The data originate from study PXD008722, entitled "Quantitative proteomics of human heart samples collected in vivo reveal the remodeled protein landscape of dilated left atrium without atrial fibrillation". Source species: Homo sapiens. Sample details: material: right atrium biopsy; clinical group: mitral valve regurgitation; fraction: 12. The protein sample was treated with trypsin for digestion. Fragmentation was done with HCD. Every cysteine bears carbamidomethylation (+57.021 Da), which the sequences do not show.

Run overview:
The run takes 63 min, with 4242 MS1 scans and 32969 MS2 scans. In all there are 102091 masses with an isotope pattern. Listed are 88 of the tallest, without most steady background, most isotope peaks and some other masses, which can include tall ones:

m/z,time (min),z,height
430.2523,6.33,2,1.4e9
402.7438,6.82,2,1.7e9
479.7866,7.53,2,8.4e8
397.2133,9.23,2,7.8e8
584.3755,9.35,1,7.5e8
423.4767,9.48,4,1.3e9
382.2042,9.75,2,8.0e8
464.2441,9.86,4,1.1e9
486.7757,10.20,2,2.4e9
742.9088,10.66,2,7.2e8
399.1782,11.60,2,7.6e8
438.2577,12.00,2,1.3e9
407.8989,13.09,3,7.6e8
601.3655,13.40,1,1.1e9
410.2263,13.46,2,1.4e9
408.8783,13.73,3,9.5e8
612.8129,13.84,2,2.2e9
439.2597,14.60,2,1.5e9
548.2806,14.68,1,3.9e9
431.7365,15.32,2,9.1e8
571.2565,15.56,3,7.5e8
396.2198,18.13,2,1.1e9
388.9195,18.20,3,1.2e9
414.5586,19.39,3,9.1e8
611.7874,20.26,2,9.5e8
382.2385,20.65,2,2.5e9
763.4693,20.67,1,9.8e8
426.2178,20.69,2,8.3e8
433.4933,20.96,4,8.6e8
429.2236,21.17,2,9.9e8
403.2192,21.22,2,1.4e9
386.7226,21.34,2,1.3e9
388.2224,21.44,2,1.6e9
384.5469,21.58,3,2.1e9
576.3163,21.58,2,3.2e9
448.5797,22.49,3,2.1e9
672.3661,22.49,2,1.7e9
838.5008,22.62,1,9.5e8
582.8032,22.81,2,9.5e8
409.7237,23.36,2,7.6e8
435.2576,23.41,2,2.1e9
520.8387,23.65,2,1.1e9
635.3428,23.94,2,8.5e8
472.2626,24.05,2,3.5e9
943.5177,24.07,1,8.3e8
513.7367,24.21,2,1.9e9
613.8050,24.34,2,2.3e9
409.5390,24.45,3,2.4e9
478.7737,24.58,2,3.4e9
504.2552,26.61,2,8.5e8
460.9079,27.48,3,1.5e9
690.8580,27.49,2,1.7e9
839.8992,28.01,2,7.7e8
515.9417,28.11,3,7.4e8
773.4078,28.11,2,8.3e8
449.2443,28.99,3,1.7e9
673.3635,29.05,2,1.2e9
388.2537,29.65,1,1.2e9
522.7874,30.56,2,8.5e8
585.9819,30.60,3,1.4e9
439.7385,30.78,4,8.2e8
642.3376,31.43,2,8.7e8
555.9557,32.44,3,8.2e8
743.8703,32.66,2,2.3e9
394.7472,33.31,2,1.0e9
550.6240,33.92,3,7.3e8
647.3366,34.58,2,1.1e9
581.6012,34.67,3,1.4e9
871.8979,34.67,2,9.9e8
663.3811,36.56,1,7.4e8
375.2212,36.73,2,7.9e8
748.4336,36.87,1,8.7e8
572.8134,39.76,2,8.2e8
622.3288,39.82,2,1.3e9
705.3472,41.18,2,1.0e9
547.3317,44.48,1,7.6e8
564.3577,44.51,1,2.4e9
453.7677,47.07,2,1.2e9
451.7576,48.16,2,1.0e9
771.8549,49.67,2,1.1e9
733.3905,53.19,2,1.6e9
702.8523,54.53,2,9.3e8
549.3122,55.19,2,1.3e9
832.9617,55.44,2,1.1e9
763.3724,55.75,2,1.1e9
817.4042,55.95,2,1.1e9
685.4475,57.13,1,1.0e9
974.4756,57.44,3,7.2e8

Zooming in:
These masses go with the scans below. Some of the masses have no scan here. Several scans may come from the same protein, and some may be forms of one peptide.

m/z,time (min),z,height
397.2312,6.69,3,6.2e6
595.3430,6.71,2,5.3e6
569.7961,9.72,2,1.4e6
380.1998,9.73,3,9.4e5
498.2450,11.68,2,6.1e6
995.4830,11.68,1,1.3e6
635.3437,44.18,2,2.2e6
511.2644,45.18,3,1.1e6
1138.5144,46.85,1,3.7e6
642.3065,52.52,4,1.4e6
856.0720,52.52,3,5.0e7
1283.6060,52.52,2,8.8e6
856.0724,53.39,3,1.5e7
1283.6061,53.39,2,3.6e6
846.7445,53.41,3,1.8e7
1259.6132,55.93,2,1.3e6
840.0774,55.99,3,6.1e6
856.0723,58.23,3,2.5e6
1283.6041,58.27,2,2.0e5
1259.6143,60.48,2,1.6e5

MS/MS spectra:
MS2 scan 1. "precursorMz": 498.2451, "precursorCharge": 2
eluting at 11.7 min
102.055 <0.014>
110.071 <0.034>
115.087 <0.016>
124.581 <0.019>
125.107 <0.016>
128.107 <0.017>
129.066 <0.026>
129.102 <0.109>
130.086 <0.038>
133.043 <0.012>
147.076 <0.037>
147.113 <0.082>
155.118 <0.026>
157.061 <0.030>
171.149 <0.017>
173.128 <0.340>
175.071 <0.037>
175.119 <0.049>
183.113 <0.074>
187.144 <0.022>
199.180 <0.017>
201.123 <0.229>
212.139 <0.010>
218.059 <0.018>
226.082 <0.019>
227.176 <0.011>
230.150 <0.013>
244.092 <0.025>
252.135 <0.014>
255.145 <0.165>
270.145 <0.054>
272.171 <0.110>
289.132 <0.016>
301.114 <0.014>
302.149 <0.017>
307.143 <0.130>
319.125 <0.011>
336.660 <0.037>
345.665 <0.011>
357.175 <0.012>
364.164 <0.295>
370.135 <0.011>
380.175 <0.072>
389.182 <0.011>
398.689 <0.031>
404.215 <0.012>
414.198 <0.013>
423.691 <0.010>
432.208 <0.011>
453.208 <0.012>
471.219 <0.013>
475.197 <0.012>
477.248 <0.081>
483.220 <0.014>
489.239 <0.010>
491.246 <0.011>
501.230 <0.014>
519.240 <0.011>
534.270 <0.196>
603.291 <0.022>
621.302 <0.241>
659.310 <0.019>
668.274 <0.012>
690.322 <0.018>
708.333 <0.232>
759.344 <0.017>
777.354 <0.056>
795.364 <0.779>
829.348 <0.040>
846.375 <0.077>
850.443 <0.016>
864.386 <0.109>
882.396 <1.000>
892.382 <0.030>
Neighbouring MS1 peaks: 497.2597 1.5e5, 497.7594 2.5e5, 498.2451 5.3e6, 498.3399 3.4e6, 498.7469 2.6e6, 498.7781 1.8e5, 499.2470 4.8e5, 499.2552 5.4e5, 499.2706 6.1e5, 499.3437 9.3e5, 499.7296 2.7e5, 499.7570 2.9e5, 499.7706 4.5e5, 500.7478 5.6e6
Best match: ISSSSGLGCK
P(correct): 0.99
Lower-ranked matches: none close
Source protein: Natriuretic peptides B (NPPB, P16860)
Interpreted peaks: 147.11 (y1) | 307.14 (y2) | 364.16 (y3) | 477.25 (y4) | 534.27 (y5) | 621.30 (y6) | 708.33 (y7) | 795.36 (y8) | 882.40 (y9) | 201.12 (b2) | 519.24 (b6) | 129.10 (y1-H2O) | 130.09 (y1-NH3) | 289.13 (y2-H2O) | 603.29 (y6-H2O) | 302.15 (y6-H2O²⁺) | 690.32 (y7-H2O) | 345.67 (y7-H2O²⁺) | 777.35 (y8-H2O) | 389.18 (y8-H2O²⁺) | 864.39 (y9-H2O) | 183.11 (b2-H2O) | 270.15 (b3-H2O) | 357.18 (b4-H2O) | 501.23 (b6-H2O) | 173.13 (a2) | 491.25 (a6) | 489.24 (prec-H2O²⁺) | 147.08 (internal-SS-CO) | 157.06 (internal-SS-H2O) | 175.07 (internal-SS) | 218.06 (internal-GC) | 319.13 (internal-SSSG) | 133.04 (imm C(cam))

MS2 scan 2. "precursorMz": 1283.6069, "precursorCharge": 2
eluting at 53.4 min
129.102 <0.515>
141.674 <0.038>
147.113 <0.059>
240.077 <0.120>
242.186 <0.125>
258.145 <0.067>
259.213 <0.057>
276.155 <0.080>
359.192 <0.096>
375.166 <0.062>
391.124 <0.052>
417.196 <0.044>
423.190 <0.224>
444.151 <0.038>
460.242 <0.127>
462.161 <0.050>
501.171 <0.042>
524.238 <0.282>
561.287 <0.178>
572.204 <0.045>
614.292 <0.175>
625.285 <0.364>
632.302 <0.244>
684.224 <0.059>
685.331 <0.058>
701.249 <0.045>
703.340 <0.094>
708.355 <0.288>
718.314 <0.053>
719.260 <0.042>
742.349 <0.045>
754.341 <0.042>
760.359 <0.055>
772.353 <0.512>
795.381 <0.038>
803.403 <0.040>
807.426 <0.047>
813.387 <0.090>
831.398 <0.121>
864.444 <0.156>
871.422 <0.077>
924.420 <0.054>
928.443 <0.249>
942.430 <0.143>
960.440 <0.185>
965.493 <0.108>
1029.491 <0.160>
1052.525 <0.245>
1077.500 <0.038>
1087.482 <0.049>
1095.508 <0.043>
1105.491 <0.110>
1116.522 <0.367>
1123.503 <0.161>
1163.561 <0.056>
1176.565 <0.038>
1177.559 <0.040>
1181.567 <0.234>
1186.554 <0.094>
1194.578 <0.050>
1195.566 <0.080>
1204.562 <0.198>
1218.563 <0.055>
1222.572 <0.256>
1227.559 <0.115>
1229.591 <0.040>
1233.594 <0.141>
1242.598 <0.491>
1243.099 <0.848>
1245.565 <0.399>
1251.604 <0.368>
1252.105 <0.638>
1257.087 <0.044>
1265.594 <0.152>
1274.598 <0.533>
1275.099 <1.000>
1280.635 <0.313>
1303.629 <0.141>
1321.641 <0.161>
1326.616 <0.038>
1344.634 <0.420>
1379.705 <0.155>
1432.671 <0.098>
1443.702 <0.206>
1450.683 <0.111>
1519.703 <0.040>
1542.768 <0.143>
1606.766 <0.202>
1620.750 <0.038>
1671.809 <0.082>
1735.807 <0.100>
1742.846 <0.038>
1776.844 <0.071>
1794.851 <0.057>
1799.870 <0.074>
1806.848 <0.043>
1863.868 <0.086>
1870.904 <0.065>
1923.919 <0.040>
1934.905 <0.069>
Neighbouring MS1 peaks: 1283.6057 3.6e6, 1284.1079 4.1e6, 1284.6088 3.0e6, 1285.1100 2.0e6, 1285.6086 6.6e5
Best match: IKW(diox)GDAGAEYVVESTGVFTTM(ox)EK
P(correct): 0.85
Lower-ranked matches: none of these, 0.15
Source protein: Glyceraldehyde-3-phosphate dehydrogenase (GAPDH, P04406)
Interpreted peaks: 147.11 (y1) | 276.16 (y2) | 423.19 (y3) | 524.24 (y4) | 625.29 (y5) | 772.35 (y6) | 871.42 (y7) | 928.44 (y8) | 1029.49 (y9) | 1116.52 (y10) | 1245.57 (y11) | 1344.63 (y12) | 1443.70 (y13) | 1606.77 (y14) | 1735.81 (y15) | 1806.85 (y16) | 1863.87 (y17) | 1934.91 (y18) | 242.19 (b2) | 632.30 (b5) | 703.34 (b6) | 760.36 (b7) | 831.40 (b8) | 960.44 (b9) | 1123.50 (b10) | 1222.57 (b11) | 1321.64 (b12) | 1450.68 (b13) | 1794.85 (b17) | 129.10 (y1-H2O) | 258.15 (y2-H2O) | 359.19 (y3-CH4SO) | 460.24 (y4-CH4SO) | 561.29 (y5-CH4SO) | 708.36 (y6-CH4SO) | 754.34 (y6-H2O) | 807.43 (y7-CH4SO) | 864.44 (y8-CH4SO) | 965.49 (y9-CH4SO) | 1052.53 (y10-CH4SO) | 1181.57 (y11-CH4SO) | 1227.56 (y11-H2O) | 1280.64 (y12-CH4SO) | 1326.62 (y12-H2O) | 1379.71 (y13-CH4SO) | 1542.77 (y14-CH4SO) | 1671.81 (y15-CH4SO) | 1742.85 (y16-CH4SO) | 1799.87 (y17-CH4SO) | 1870.90 (y18-CH4SO) | 614.29 (b5-H2O) | 685.33 (b6-H2O) | 742.35 (b7-H2O) | 813.39 (b8-H2O) | 942.43 (b9-H2O) | 1105.49 (b10-H2O) | 1204.56 (b11-H2O) | 1303.63 (b12-H2O) | 1432.67 (b13-H2O) | 1519.70 (b14-H2O) | 1620.75 (b15-H2O) | 1776.84 (b17-H2O) | 1923.92 (b18-H2O) | 803.40 (a8) | 1095.51 (a10) | 1194.58 (a11) | 1251.60 (prec-CH4SO²⁺) | 1274.60 (prec-H2O²⁺) | 1275.10 (prec-NH3²⁺) | 391.12 (internal-W(diox)GD) | 417.20 (internal-VEST) | 462.16 (internal-W(diox)GDA) | 1252.11 (prec-CH4SO²⁺ iso1)

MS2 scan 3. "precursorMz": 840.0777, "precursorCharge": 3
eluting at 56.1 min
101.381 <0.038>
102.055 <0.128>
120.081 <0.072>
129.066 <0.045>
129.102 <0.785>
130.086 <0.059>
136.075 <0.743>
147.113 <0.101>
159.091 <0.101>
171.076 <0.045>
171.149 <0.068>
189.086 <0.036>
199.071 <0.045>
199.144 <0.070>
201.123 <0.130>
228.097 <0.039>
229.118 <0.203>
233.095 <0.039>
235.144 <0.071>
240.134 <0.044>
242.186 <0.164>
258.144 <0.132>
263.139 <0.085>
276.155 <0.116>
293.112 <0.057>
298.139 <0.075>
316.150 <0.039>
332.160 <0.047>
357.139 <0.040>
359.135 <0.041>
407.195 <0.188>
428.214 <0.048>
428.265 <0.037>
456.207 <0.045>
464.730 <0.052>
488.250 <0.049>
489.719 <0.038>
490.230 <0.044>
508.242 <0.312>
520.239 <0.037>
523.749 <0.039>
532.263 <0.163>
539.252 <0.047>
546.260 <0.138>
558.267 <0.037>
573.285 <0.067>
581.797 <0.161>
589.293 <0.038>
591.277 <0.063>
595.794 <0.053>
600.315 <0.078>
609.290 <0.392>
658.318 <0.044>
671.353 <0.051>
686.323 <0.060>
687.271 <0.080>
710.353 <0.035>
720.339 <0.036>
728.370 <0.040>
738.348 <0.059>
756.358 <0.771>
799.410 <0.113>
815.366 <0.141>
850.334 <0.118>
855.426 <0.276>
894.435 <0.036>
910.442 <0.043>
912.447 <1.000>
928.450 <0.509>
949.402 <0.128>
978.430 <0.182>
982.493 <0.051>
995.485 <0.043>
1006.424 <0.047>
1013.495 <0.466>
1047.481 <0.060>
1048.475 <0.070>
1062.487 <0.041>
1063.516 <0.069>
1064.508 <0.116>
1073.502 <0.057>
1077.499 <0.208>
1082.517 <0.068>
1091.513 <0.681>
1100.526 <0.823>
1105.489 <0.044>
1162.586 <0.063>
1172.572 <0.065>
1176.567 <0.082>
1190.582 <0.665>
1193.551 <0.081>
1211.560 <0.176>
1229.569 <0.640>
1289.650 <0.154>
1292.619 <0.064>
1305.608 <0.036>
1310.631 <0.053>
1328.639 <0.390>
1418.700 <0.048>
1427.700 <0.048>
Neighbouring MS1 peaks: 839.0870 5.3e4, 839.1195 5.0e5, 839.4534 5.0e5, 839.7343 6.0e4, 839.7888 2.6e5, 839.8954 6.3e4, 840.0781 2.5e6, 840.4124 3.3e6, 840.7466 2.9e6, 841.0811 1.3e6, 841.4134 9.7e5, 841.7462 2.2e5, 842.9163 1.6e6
Against scan 2, the neutral mass is about 47.99 Da lighter. The peaks in common include that scan's b2, y1 and y2.
Best match: IKWGDAGAEYVVESTGVFTTMEK
P(correct): 0.99
Lower-ranked matches: none close
Source protein: Glyceraldehyde-3-phosphate dehydrogenase (GAPDH, P04406)
Interpreted peaks: 147.11 (y1) | 276.16 (y2) | 407.20 (y3) | 508.24 (y4) | 609.29 (y5) | 756.36 (y6) | 855.43 (y7) | 428.21 (y7²⁺) | 912.45 (y8) | 1013.50 (y9) | 1100.53 (y10) | 1229.57 (y11) | 1328.64 (y12) | 1427.70 (y13) | 242.19 (b2) | 428.27 (b3) | 600.32 (b5) | 671.35 (b6) | 728.37 (b7) | 799.41 (b8) | 928.45 (b9) | 464.73 (b9²⁺) | 1091.51 (b10) | 546.26 (b10²⁺) | 1190.58 (b11) | 595.79 (b11²⁺) | 1289.65 (b12) | 1418.70 (b13) | 129.10 (y1-H2O) | 130.09 (y1-NH3) | 258.14 (y2-H2O) | 490.23 (y4-H2O) | 591.28 (y5-H2O) | 738.35 (y6-H2O) | 894.44 (y8-H2O) | 995.49 (y9-H2O) | 1082.52 (y10-H2O) | 1211.56 (y11-H2O) | 1310.63 (y12-H2O) | 910.44 (b9-H2O) | 1073.50 (b10-H2O) | 1172.57 (b11-H2O) | 1063.52 (a10) | 1162.59 (a11) | 129.07 (internal-AG) | 171.08 (internal-ST-H2O) | 171.15 (internal-VV-CO) | 189.09 (internal-ST) | 199.14 (internal-VV) | 201.12 (internal-VE-CO) | 229.12 (internal-VE) | 233.10 (internal-TM) | 235.14 (internal-YV-CO) | 263.14 (internal-YV) | 293.11 (internal-EY) | 298.14 (internal-VES-H2O) | 316.15 (internal-VES) | 359.14 (internal-WGD) | 102.06 (imm E) | 120.08 (imm F) | 136.08 (imm Y) | 159.09 (imm W)

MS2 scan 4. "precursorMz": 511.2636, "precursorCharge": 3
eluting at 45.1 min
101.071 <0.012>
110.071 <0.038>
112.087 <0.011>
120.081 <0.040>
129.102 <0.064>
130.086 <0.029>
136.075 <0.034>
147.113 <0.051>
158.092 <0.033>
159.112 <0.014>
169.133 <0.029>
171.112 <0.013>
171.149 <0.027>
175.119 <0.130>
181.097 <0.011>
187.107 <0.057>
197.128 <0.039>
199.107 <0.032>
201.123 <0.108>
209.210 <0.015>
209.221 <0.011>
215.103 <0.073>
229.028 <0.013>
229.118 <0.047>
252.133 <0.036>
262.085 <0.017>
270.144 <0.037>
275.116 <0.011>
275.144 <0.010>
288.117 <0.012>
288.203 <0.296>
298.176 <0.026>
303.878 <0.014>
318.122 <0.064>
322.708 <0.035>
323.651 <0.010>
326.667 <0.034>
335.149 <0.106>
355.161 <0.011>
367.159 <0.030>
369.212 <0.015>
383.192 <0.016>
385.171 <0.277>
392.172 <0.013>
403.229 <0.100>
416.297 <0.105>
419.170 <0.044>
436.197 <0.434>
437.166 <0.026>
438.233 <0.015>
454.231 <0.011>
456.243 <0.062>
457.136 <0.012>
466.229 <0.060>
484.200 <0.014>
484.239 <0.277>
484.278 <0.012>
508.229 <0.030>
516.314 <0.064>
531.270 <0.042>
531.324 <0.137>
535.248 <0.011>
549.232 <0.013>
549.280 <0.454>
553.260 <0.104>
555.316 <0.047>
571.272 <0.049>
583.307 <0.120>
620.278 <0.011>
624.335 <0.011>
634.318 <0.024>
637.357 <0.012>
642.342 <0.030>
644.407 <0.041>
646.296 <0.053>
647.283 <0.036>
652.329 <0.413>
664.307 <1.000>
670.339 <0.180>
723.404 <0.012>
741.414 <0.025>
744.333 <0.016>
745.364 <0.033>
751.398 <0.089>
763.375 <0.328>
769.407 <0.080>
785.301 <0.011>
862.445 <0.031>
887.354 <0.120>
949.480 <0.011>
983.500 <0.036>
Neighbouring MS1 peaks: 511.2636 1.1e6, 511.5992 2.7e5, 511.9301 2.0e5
Best match: VPTAN(deam)VSVVDLTCR
P(correct): 0.98
Lower-ranked matches: none close
Source protein: Glyceraldehyde-3-phosphate dehydrogenase (GAPDH, P04406)
Interpreted peaks: 175.12 (y1) | 335.15 (y2) | 436.20 (y3) | 549.28 (y4) | 275.14 (y4²⁺) | 664.31 (y5) | 763.38 (y6) | 862.45 (y7) | 949.48 (y8) | 197.13 (b2) | 298.18 (b3) | 369.21 (b4) | 484.24 (b5) | 583.31 (b6) | 670.34 (b7) | 769.41 (b8) | 983.50 (b10) | 158.09 (y1-NH3) | 318.12 (y2-NH3) | 419.17 (y3-NH3) | 531.27 (y4-H2O) | 646.30 (y5-H2O) | 647.28 (y5-NH3) | 323.65 (y5-H2O²⁺) | 745.36 (y6-H2O) | 466.23 (b5-H2O) | 652.33 (b7-H2O) | 751.40 (b8-H2O) | 169.13 (a2) | 456.24 (a5) | 555.32 (a6) | 642.34 (a7) | 741.41 (a8) | 159.11 (internal-VS-CO) | 171.11 (internal-PT-CO) | 181.10 (internal-PT-H2O) | 187.11 (internal-VS) | 199.11 (internal-PT) | 201.12 (internal-DL-CO) | 215.10 (internal-N(deam)V) | 229.12 (internal-DL) | 252.13 (internal-PTA-H2O) | 262.09 (internal-TC) | 270.14 (internal-PTA) | 288.12 (internal-TAN(deam)) | 385.17 (internal-PTAN(deam)) | 571.27 (internal-PTAN(deam)VS) | 112.09 (imm R-NH3)

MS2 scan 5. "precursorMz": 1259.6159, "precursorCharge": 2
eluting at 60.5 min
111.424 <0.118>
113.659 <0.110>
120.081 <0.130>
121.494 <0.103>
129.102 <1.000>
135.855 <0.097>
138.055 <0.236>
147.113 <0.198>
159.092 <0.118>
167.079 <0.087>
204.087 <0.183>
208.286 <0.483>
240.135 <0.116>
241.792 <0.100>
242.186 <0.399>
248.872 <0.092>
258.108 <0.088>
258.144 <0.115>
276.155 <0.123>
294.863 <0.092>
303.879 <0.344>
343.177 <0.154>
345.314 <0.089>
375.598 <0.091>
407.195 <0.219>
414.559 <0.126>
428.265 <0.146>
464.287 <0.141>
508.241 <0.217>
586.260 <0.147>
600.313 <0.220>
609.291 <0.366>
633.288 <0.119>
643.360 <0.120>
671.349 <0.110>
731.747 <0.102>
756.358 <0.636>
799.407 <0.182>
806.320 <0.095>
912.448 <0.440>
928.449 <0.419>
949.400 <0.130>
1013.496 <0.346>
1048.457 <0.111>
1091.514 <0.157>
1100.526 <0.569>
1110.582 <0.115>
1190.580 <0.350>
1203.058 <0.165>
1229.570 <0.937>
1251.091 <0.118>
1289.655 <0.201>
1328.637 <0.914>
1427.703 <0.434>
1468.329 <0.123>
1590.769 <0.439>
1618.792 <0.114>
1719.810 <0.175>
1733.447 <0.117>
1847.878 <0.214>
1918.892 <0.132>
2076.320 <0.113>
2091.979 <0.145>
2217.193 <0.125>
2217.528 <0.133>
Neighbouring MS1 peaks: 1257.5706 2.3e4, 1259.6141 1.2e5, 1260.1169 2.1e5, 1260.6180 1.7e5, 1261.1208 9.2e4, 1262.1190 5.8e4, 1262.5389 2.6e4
Same neutral mass as scan 3, at another charge, but 4 min later. The peaks in common include that scan's y5, y6, y8, y9, y10, y11, y12 and y13.
Best match: IKWGDAGAEYVVESTGVFTTMEK
P(correct): 0.99
Lower-ranked matches: none close
Source protein: Glyceraldehyde-3-phosphate dehydrogenase (GAPDH, P04406)
Interpreted peaks: 147.11 (y1) | 276.16 (y2) | 407.20 (y3) | 508.24 (y4) | 609.29 (y5) | 756.36 (y6) | 912.45 (y8) | 1013.50 (y9) | 1100.53 (y10) | 1229.57 (y11) | 1328.64 (y12) | 1427.70 (y13) | 1590.77 (y14) | 1719.81 (y15) | 1847.88 (y17) | 1918.89 (y18) | 1203.06 (y22²⁺) | 242.19 (b2) | 428.27 (b3) | 600.31 (b5) | 671.35 (b6) | 799.41 (b8) | 928.45 (b9) | 1091.51 (b10) | 1190.58 (b11) | 1289.66 (b12) | 129.10 (y1-H2O) | 258.14 (y2-H2O) | 1251.09 (prec-NH3²⁺) | 258.11 (internal-GAE) | 120.08 (imm F) | 159.09 (imm W)

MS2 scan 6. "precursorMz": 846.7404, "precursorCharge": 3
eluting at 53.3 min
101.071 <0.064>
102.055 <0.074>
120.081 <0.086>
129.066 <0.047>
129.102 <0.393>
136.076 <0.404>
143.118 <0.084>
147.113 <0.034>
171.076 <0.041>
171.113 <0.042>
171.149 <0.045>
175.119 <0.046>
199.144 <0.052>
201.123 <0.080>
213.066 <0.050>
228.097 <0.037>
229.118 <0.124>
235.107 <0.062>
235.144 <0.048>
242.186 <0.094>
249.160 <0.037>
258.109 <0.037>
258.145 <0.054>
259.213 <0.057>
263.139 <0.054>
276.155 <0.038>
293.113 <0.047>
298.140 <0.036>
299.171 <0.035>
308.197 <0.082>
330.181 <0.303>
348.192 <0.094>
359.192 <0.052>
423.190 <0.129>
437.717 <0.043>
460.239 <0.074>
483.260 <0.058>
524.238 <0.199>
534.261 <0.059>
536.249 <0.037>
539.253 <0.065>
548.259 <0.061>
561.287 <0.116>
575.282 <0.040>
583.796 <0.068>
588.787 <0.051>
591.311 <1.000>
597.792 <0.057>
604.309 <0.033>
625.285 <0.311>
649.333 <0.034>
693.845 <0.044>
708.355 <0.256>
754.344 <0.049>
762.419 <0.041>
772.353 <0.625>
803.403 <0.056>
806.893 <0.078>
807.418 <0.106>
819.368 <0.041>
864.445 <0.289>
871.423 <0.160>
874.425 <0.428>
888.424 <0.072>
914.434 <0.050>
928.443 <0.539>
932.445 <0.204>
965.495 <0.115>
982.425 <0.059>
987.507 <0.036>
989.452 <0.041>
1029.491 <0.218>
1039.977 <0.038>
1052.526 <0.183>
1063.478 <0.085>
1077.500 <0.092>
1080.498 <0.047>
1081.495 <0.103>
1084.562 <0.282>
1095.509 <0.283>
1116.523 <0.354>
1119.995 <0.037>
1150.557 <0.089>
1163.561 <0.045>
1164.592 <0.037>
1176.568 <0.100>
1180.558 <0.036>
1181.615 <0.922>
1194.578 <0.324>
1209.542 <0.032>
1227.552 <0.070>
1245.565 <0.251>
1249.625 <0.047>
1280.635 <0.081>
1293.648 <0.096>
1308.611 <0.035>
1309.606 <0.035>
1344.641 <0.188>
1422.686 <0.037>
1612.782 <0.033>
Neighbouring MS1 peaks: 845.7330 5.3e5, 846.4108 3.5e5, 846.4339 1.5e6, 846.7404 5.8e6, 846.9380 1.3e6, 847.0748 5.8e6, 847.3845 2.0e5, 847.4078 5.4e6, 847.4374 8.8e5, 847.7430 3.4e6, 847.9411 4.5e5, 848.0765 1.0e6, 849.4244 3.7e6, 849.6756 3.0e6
Relative to scan 5, this peptide measures about 19.98 Da heavier. Recurring here: that scan's b2, y1 and y2.
Best match: IKW(kyn)GDAGAEYVVESTGVFTTM(ox)EK
P(correct): 0.85
Lower-ranked matches: none of these, 0.15
Source protein: Glyceraldehyde-3-phosphate dehydrogenase (GAPDH, P04406)
Interpreted peaks: 147.11 (y1) | 276.16 (y2) | 423.19 (y3) | 524.24 (y4) | 625.29 (y5) | 772.35 (y6) | 871.42 (y7) | 928.44 (y8) | 1029.49 (y9) | 1116.52 (y10) | 1245.57 (y11) | 1344.64 (y12) | 242.19 (b2) | 604.31 (b5) | 803.40 (b8) | 932.45 (b9) | 1095.51 (b10) | 548.26 (b10²⁺) | 1194.58 (b11) | 597.79 (b11²⁺) | 1293.65 (b12) | 1422.69 (b13) | 129.10 (y1-H2O) | 258.15 (y2-H2O) | 359.19 (y3-CH4SO) | 460.24 (y4-CH4SO) | 561.29 (y5-CH4SO) | 708.36 (y6-CH4SO) | 754.34 (y6-H2O) | 807.42 (y7-CH4SO) | 864.45 (y8-CH4SO) | 965.50 (y9-CH4SO) | 1052.53 (y10-CH4SO) | 1227.55 (y11-H2O) | 1280.64 (y12-CH4SO) | 914.43 (b9-H2O) | 1077.50 (b10-H2O) | 539.25 (b10-H2O²⁺) | 1176.57 (b11-H2O) | 588.79 (b11-H2O²⁺) | 101.07 (internal-AG-CO) | 129.07 (internal-AG) | 171.15 (internal-VV-CO) | 199.14 (internal-VV) | 201.12 (internal-VE-CO) | 229.12 (internal-VE) | 235.14 (internal-YV-CO) | 258.11 (internal-GAE) | 263.14 (internal-YV) | 293.11 (internal-EY) | 330.18 (internal-VFT-H2O) | 348.19 (internal-VFT) | 102.06 (imm E) | 120.08 (imm F) | 136.08 (imm Y)

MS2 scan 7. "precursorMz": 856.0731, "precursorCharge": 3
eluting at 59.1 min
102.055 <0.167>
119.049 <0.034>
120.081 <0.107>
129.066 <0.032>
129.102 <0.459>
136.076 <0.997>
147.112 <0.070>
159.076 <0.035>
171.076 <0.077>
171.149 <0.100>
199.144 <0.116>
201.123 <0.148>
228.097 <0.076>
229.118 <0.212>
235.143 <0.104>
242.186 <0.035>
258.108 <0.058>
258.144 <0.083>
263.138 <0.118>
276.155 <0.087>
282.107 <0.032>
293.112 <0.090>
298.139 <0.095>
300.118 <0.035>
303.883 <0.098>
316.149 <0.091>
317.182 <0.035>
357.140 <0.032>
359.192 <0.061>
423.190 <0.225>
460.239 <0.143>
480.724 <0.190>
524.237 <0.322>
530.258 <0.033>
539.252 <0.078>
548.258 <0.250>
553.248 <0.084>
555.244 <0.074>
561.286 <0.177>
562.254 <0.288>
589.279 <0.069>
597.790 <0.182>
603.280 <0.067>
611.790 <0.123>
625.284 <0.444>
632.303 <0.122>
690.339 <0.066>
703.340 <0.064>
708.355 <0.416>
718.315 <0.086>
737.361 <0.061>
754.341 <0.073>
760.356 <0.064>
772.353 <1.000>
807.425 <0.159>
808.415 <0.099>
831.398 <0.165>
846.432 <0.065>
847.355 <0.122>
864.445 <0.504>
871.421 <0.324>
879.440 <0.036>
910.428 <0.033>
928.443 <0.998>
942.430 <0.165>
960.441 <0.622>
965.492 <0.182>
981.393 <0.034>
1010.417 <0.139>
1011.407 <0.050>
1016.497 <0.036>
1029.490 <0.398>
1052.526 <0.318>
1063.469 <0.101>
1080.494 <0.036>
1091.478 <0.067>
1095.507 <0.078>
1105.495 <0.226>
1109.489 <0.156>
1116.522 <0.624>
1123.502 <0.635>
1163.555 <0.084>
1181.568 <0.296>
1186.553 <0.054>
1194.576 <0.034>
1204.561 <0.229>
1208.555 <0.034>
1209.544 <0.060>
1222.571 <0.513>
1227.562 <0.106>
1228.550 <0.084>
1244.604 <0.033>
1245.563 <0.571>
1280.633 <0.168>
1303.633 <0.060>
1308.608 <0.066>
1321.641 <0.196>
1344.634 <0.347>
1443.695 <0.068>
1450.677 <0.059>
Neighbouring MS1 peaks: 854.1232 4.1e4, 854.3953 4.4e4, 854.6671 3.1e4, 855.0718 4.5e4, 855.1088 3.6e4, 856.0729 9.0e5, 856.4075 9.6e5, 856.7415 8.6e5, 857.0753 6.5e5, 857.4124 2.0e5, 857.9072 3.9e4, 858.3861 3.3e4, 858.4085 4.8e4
Same neutral mass as scan 2, in a different charge state, but 6 min later. Shared peaks include that scan's y6, y7, y8, y9, y10, y11, y12 and y13.
Best match: IKW(diox)GDAGAEYVVESTGVFTTM(ox)EK
P(correct): 0.85
Lower-ranked matches: none of these, 0.15
Source protein: Glyceraldehyde-3-phosphate dehydrogenase (GAPDH, P04406)
Interpreted peaks: 147.11 (y1) | 276.16 (y2) | 423.19 (y3) | 524.24 (y4) | 625.28 (y5) | 772.35 (y6) | 871.42 (y7) | 928.44 (y8) | 1029.49 (y9) | 1116.52 (y10) | 1245.56 (y11) | 1344.63 (y12) | 1443.70 (y13) | 242.19 (b2) | 632.30 (b5) | 703.34 (b6) | 760.36 (b7) | 831.40 (b8) | 960.44 (b9) | 480.72 (b9²⁺) | 1123.50 (b10) | 562.25 (b10²⁺) | 1222.57 (b11) | 611.79 (b11²⁺) | 1321.64 (b12) | 1450.68 (b13) | 129.10 (y1-H2O) | 258.14 (y2-H2O) | 359.19 (y3-CH4SO) | 460.24 (y4-CH4SO) | 561.29 (y5-CH4SO) | 708.36 (y6-CH4SO) | 754.34 (y6-H2O) | 807.43 (y7-CH4SO) | 864.45 (y8-CH4SO) | 910.43 (y8-H2O) | 965.49 (y9-CH4SO) | 1052.53 (y10-CH4SO) | 1181.57 (y11-CH4SO) | 1227.56 (y11-H2O) | 1280.63 (y12-CH4SO) | 942.43 (b9-H2O) | 1105.50 (b10-H2O) | 553.25 (b10-H2O²⁺) | 1204.56 (b11-H2O) | 603.28 (b11-NH3²⁺) | 1303.63 (b12-H2O) | 1095.51 (a10) | 1194.58 (a11) | 129.07 (internal-AG) | 159.08 (internal-TG) | 171.15 (internal-VV-CO) | 199.14 (internal-VV) | 201.12 (internal-VE-CO) | 229.12 (internal-VE) | 235.14 (internal-YV-CO) | 258.11 (internal-GAE) | 263.14 (internal-YV) | 293.11 (internal-EY) | 298.14 (internal-VES-H2O) | 316.15 (internal-VES) | 102.06 (imm E) | 120.08 (imm F) | 136.08 (imm Y)

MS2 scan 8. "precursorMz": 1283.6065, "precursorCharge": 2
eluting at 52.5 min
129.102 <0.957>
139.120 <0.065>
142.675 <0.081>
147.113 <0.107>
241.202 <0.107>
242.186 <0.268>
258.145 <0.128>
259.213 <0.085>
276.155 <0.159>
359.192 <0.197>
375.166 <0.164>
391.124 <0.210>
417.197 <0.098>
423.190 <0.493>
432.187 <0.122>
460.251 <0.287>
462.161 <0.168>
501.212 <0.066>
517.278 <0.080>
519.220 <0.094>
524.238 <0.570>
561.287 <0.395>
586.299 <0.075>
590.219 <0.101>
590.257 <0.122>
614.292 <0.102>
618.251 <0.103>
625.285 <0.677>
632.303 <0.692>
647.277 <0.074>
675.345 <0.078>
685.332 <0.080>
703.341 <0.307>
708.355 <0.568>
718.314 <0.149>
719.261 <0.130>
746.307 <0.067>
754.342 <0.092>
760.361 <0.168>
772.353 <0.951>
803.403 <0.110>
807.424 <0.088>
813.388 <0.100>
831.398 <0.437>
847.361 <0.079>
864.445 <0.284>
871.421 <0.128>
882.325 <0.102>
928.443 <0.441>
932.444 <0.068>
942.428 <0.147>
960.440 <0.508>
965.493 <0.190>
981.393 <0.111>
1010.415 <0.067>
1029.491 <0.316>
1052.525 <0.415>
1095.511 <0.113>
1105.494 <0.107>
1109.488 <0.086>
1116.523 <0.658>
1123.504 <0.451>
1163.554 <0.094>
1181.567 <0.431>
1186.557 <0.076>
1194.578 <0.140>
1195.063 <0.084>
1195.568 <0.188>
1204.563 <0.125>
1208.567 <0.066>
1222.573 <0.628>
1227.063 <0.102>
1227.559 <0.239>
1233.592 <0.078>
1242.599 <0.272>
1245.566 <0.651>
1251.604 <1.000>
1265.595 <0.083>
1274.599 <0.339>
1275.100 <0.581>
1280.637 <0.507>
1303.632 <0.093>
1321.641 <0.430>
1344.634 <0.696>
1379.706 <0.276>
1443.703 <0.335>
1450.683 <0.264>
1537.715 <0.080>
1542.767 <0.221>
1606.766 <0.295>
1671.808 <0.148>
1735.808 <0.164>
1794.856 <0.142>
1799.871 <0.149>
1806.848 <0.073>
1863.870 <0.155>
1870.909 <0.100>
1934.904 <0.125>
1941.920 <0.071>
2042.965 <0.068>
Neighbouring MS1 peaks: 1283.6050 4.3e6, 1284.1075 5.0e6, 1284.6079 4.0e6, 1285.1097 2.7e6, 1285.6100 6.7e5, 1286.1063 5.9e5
The same precursor as scan 2. The peaks in common include that scan's y11, y12, y13, y14, y15, y16, y17 and y18.
Best match: IKW(diox)GDAGAEYVVESTGVFTTM(ox)EK
P(correct): 0.90
Lower-ranked matches: none close
Source protein: Glyceraldehyde-3-phosphate dehydrogenase (GAPDH, P04406)
Interpreted peaks: 147.11 (y1) | 276.16 (y2) | 423.19 (y3) | 524.24 (y4) | 625.29 (y5) | 772.35 (y6) | 871.42 (y7) | 928.44 (y8) | 1029.49 (y9) | 1116.52 (y10) | 1245.57 (y11) | 1344.63 (y12) | 1443.70 (y13) | 1606.77 (y14) | 1735.81 (y15) | 1806.85 (y16) | 1863.87 (y17) | 932.44 (y17²⁺) | 1934.90 (y18) | 1227.06 (y22²⁺) | 242.19 (b2) | 460.25 (b3) | 517.28 (b4) | 632.30 (b5) | 703.34 (b6) | 760.36 (b7) | 831.40 (b8) | 960.44 (b9) | 1123.50 (b10) | 1222.57 (b11) | 1321.64 (b12) | 1450.68 (b13) | 1537.72 (b14) | 1794.86 (b17) | 1941.92 (b18) | 2042.97 (b19) | 129.10 (y1-H2O) | 258.15 (y2-H2O) | 359.19 (y3-CH4SO) | 561.29 (y5-CH4SO) | 708.36 (y6-CH4SO) | 754.34 (y6-H2O) | 807.42 (y7-CH4SO) | 864.45 (y8-CH4SO) | 965.49 (y9-CH4SO) | 1052.53 (y10-CH4SO) | 1181.57 (y11-CH4SO) | 1227.56 (y11-H2O) | 1280.64 (y12-CH4SO) | 1379.71 (y13-CH4SO) | 1542.77 (y14-CH4SO) | 1671.81 (y15-CH4SO) | 1799.87 (y17-CH4SO) | 1870.91 (y18-CH4SO) | 1195.06 (y22-CH4SO²⁺) | 614.29 (b5-H2O) | 685.33 (b6-H2O) | 813.39 (b8-H2O) | 942.43 (b9-H2O) | 1105.49 (b10-H2O) | 1204.56 (b11-H2O) | 1303.63 (b12-H2O) | 675.35 (a6) | 803.40 (a8) | 1095.51 (a10) | 1194.58 (a11) | 1251.60 (prec-CH4SO²⁺) | 1274.60 (prec-H2O²⁺) | 1275.10 (prec-NH3²⁺) | 391.12 (internal-W(diox)GD) | 417.20 (internal-VEST) | 462.16 (internal-W(diox)GDA) | 519.22 (internal-KW(diox)GD) | 1195.57 (y22-CH4SO²⁺ iso1)

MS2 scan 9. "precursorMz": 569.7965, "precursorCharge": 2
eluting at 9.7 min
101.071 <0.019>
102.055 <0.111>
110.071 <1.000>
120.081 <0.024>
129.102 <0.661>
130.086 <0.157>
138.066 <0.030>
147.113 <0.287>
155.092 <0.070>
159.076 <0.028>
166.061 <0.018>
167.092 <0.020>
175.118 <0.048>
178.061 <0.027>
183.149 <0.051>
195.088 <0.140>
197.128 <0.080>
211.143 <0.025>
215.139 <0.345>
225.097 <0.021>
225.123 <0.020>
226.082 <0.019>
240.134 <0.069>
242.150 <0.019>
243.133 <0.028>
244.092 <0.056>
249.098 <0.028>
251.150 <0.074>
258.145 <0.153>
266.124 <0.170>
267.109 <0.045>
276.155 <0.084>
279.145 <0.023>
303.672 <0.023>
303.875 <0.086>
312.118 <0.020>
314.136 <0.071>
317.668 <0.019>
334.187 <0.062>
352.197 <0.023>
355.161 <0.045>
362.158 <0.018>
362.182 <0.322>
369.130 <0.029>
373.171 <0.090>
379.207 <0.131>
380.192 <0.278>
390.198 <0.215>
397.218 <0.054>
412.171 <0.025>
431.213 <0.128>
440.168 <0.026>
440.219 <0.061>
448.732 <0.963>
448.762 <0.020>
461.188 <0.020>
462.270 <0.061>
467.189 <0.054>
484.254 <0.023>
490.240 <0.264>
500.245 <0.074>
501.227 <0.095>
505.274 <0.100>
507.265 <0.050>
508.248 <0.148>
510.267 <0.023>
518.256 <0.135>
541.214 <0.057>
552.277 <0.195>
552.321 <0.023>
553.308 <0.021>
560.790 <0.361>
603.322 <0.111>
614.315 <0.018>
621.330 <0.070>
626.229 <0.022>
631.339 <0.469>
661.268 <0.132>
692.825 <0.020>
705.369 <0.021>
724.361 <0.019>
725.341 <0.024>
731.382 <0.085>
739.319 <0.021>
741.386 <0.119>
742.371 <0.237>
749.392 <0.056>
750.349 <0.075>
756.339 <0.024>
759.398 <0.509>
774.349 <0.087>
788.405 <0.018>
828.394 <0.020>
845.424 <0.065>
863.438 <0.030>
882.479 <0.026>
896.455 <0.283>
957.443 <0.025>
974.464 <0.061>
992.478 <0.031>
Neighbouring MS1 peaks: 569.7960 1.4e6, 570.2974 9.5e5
Best match: ELHQLQNEK
P(correct): 0.99
Lower-ranked matches: none close
Source protein: STE20-like serine/threonine-protein kinase (SLK, Q9H2G2)
Interpreted peaks: 147.11 (y1) | 276.16 (y2) | 390.20 (y3) | 518.26 (y4) | 631.34 (y5) | 759.40 (y6) | 896.46 (y7) | 448.73 (y7²⁺) | 505.27 (y8²⁺) | 243.13 (b2) | 380.19 (b3) | 508.25 (b4) | 621.33 (b5) | 749.39 (b6) | 863.44 (b7) | 992.48 (b8) | 129.10 (y1-H2O) | 130.09 (y1-NH3) | 258.15 (y2-H2O) | 373.17 (y3-NH3) | 500.25 (y4-H2O) | 501.23 (y4-NH3) | 614.32 (y5-NH3) | 741.39 (y6-H2O) | 742.37 (y6-NH3) | 440.22 (y7-NH3²⁺) | 225.12 (b2-H2O) | 362.18 (b3-H2O) | 490.24 (b4-H2O) | 603.32 (b5-H2O) | 731.38 (b6-H2O) | 845.42 (b7-H2O) | 974.46 (b8-H2O) | 102.06 (a1) | 215.14 (a2) | 352.20 (a3) | 560.79 (prec-H2O²⁺) | 226.08 (internal-NE-H2O) | 242.15 (internal-QL) | 244.09 (internal-NE) | 251.15 (internal-LH) | 266.12 (internal-HQ) | 379.21 (internal-LHQ) | 484.25 (internal-QLQN) | 507.27 (internal-HQLQ) | 101.07 (imm Q) | 110.07 (imm H)

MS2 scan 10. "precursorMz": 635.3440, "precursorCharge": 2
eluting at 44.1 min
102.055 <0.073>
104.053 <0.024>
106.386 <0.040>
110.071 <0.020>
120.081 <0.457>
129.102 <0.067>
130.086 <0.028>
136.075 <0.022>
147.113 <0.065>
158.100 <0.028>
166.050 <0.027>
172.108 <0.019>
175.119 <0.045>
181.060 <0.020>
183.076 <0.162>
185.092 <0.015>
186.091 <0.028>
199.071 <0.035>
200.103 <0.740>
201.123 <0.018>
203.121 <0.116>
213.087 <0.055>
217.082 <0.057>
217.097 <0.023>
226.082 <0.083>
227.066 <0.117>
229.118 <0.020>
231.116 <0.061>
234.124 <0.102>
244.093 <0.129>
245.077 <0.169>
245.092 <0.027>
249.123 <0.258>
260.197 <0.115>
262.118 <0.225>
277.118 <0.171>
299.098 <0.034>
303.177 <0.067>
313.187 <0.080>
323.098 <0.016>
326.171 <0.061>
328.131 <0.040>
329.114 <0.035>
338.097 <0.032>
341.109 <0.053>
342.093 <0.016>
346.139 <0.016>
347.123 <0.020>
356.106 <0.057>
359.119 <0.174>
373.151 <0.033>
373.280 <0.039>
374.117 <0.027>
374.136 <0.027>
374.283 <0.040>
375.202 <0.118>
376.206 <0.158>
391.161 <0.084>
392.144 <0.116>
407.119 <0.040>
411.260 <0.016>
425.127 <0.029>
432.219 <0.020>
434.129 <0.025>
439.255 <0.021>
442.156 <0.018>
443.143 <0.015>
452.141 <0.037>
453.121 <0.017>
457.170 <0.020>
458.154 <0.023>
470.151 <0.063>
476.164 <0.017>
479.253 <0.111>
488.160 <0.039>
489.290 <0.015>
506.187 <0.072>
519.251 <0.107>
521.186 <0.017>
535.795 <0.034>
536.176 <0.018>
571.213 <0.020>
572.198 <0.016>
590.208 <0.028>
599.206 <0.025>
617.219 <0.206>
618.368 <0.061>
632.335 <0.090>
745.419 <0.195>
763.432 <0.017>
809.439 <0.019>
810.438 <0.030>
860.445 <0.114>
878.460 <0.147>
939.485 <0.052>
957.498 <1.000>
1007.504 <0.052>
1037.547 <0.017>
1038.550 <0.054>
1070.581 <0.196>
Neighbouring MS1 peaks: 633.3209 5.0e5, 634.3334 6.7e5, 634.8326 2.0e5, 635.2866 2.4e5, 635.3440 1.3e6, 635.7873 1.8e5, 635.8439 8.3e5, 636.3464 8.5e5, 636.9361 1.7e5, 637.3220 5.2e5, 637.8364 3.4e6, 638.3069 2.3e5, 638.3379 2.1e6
Best match: AQLPDLLSEQR
P(correct): 0.99
Lower-ranked matches: none close
Source protein: Rab GTPase-binding effector protein 2 (RABEP2, Q9H5N1)
Interpreted peaks: 175.12 (y1) | 303.18 (y2) | 432.22 (y3) | 519.25 (y4) | 632.34 (y5) | 745.42 (y6) | 860.45 (y7) | 957.50 (y8) | 479.25 (y8²⁺) | 1070.58 (y9) | 535.80 (y9²⁺) | 200.10 (b2) | 313.19 (b3) | 939.49 (y8-H2O) | 183.08 (b2-NH3) | 172.11 (a2) | 326.17 (internal-LPD) | 439.26 (internal-LPDL) | 102.06 (imm E)

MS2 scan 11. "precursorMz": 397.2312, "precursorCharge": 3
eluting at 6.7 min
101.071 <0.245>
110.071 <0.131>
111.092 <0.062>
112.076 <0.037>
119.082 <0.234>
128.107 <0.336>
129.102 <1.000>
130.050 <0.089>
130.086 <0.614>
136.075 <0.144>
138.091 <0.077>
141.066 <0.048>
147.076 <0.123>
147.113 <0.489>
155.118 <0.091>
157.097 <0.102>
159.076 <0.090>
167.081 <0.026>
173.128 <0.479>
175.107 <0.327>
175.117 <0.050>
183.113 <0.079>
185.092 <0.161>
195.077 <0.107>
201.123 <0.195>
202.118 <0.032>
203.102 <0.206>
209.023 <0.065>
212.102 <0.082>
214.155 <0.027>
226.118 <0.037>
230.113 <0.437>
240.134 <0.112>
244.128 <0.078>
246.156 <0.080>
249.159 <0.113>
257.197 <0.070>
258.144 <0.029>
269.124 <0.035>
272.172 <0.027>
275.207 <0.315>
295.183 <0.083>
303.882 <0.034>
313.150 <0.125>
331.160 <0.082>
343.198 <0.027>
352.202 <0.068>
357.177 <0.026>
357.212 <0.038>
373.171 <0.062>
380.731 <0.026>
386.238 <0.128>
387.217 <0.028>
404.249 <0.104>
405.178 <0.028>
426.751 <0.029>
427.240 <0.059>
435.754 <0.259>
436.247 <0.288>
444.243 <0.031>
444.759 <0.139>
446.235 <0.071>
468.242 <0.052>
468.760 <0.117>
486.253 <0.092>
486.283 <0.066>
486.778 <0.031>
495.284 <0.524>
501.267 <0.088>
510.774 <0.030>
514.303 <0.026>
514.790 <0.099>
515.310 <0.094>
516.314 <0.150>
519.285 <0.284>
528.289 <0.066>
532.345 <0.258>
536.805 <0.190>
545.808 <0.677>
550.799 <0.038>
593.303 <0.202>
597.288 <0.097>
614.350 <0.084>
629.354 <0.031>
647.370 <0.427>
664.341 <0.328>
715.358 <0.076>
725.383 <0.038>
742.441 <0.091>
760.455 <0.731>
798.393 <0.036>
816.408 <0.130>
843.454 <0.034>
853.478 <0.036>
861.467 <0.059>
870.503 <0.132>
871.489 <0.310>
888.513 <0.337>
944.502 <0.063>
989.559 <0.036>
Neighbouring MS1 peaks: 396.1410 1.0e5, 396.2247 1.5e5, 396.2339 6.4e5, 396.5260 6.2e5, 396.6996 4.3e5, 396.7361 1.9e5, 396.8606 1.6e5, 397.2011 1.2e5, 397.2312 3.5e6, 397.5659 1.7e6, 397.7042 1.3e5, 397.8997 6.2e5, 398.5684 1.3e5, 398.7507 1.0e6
Best match: VTTQIDKEKK
P(correct): 0.99
Lower-ranked matches: none close
Source protein: STE20-like serine/threonine-protein kinase (SLK, Q9H2G2)
Interpreted peaks: 147.11 (y1) | 275.21 (y2) | 404.25 (y3) | 532.35 (y4) | 647.37 (y5) | 760.46 (y6) | 380.73 (y6²⁺) | 888.51 (y7) | 444.76 (y7²⁺) | 989.56 (y8) | 495.28 (y8²⁺) | 545.81 (y9²⁺) | 201.12 (b2) | 129.10 (y1-H2O) | 130.09 (y1-NH3) | 257.20 (y2-H2O) | 386.24 (y3-H2O) | 629.35 (y5-H2O) | 742.44 (y6-H2O) | 870.50 (y7-H2O) | 871.49 (y7-NH3) | 435.75 (y7-H2O²⁺) | 436.25 (y7-NH3²⁺) | 486.28 (y8-H2O²⁺) | 536.81 (y9-H2O²⁺) | 183.11 (b2-H2O) | 173.13 (a2) | 175.11 (internal-TT-CO) | 185.09 (internal-TT-H2O) | 202.12 (internal-TQ-CO) | 203.10 (internal-TT) | 212.10 (internal-TQ-H2O) | 230.11 (internal-TQ) | 240.13 (internal-KE-H2O) | 244.13 (internal-DK) | 258.14 (internal-KE) | 313.15 (internal-TTQ-H2O) | 331.16 (internal-TTQ) | 343.20 (internal-TQI) | 357.18 (internal-QID) | 357.21 (internal-IDK) | 373.17 (internal-DKE) | 444.24 (internal-TTQI) | 486.25 (internal-IDKE) | 501.27 (internal-DKEK) | 101.07 (imm Q)

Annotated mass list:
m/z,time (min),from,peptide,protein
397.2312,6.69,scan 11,VTTQIDKEKK,SLK
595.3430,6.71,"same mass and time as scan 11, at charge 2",VTTQIDKEKK,SLK
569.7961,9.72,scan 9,ELHQLQNEK,SLK
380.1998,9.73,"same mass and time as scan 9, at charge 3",ELHQLQNEK,SLK
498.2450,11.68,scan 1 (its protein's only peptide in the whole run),ISSSSGLGCK,NPPB (rests on one peptide)
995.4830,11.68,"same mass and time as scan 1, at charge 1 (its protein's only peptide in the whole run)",ISSSSGLGCK,NPPB (rests on one peptide)
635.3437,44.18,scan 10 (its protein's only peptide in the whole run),AQLPDLLSEQR,RABEP2 (rests on one peptide)
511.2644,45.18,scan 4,VPTAN(deam)VSVVDLTCR,GAPDH
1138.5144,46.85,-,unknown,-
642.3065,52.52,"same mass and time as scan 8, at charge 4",IKW(diox)GDAGAEYVVESTGVFTTM(ox)EK,GAPDH
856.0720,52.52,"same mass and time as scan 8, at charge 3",IKW(diox)GDAGAEYVVESTGVFTTM(ox)EK,GAPDH
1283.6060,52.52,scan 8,IKW(diox)GDAGAEYVVESTGVFTTM(ox)EK,GAPDH
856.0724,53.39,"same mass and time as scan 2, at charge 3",IKW(diox)GDAGAEYVVESTGVFTTM(ox)EK,GAPDH
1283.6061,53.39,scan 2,IKW(diox)GDAGAEYVVESTGVFTTM(ox)EK,GAPDH
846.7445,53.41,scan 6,IKW(kyn)GDAGAEYVVESTGVFTTM(ox)EK,GAPDH
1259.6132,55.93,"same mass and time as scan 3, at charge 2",IKWGDAGAEYVVESTGVFTTMEK,GAPDH
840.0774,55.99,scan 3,IKWGDAGAEYVVESTGVFTTMEK,GAPDH
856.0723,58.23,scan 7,IKW(diox)GDAGAEYVVESTGVFTTM(ox)EK,GAPDH
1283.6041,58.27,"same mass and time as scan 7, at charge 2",IKW(diox)GDAGAEYVVESTGVFTTM(ox)EK,GAPDH
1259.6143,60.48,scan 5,IKWGDAGAEYVVESTGVFTTMEK,GAPDH

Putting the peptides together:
- Scans 2, 3, 4, 5, 6, 7 and 8: 2 peptides of Glyceraldehyde-3-phosphate dehydrogenase (GAPDH, P04406). These scans cover residues 85-107 and 235-248 of its 335 residues.
- Scans 9 and 11: 2 peptides of STE20-like serine/threonine-protein kinase (SLK, Q9H2G2). These scans cover residues 675-684 and 1144-1152 of its 1235 residues.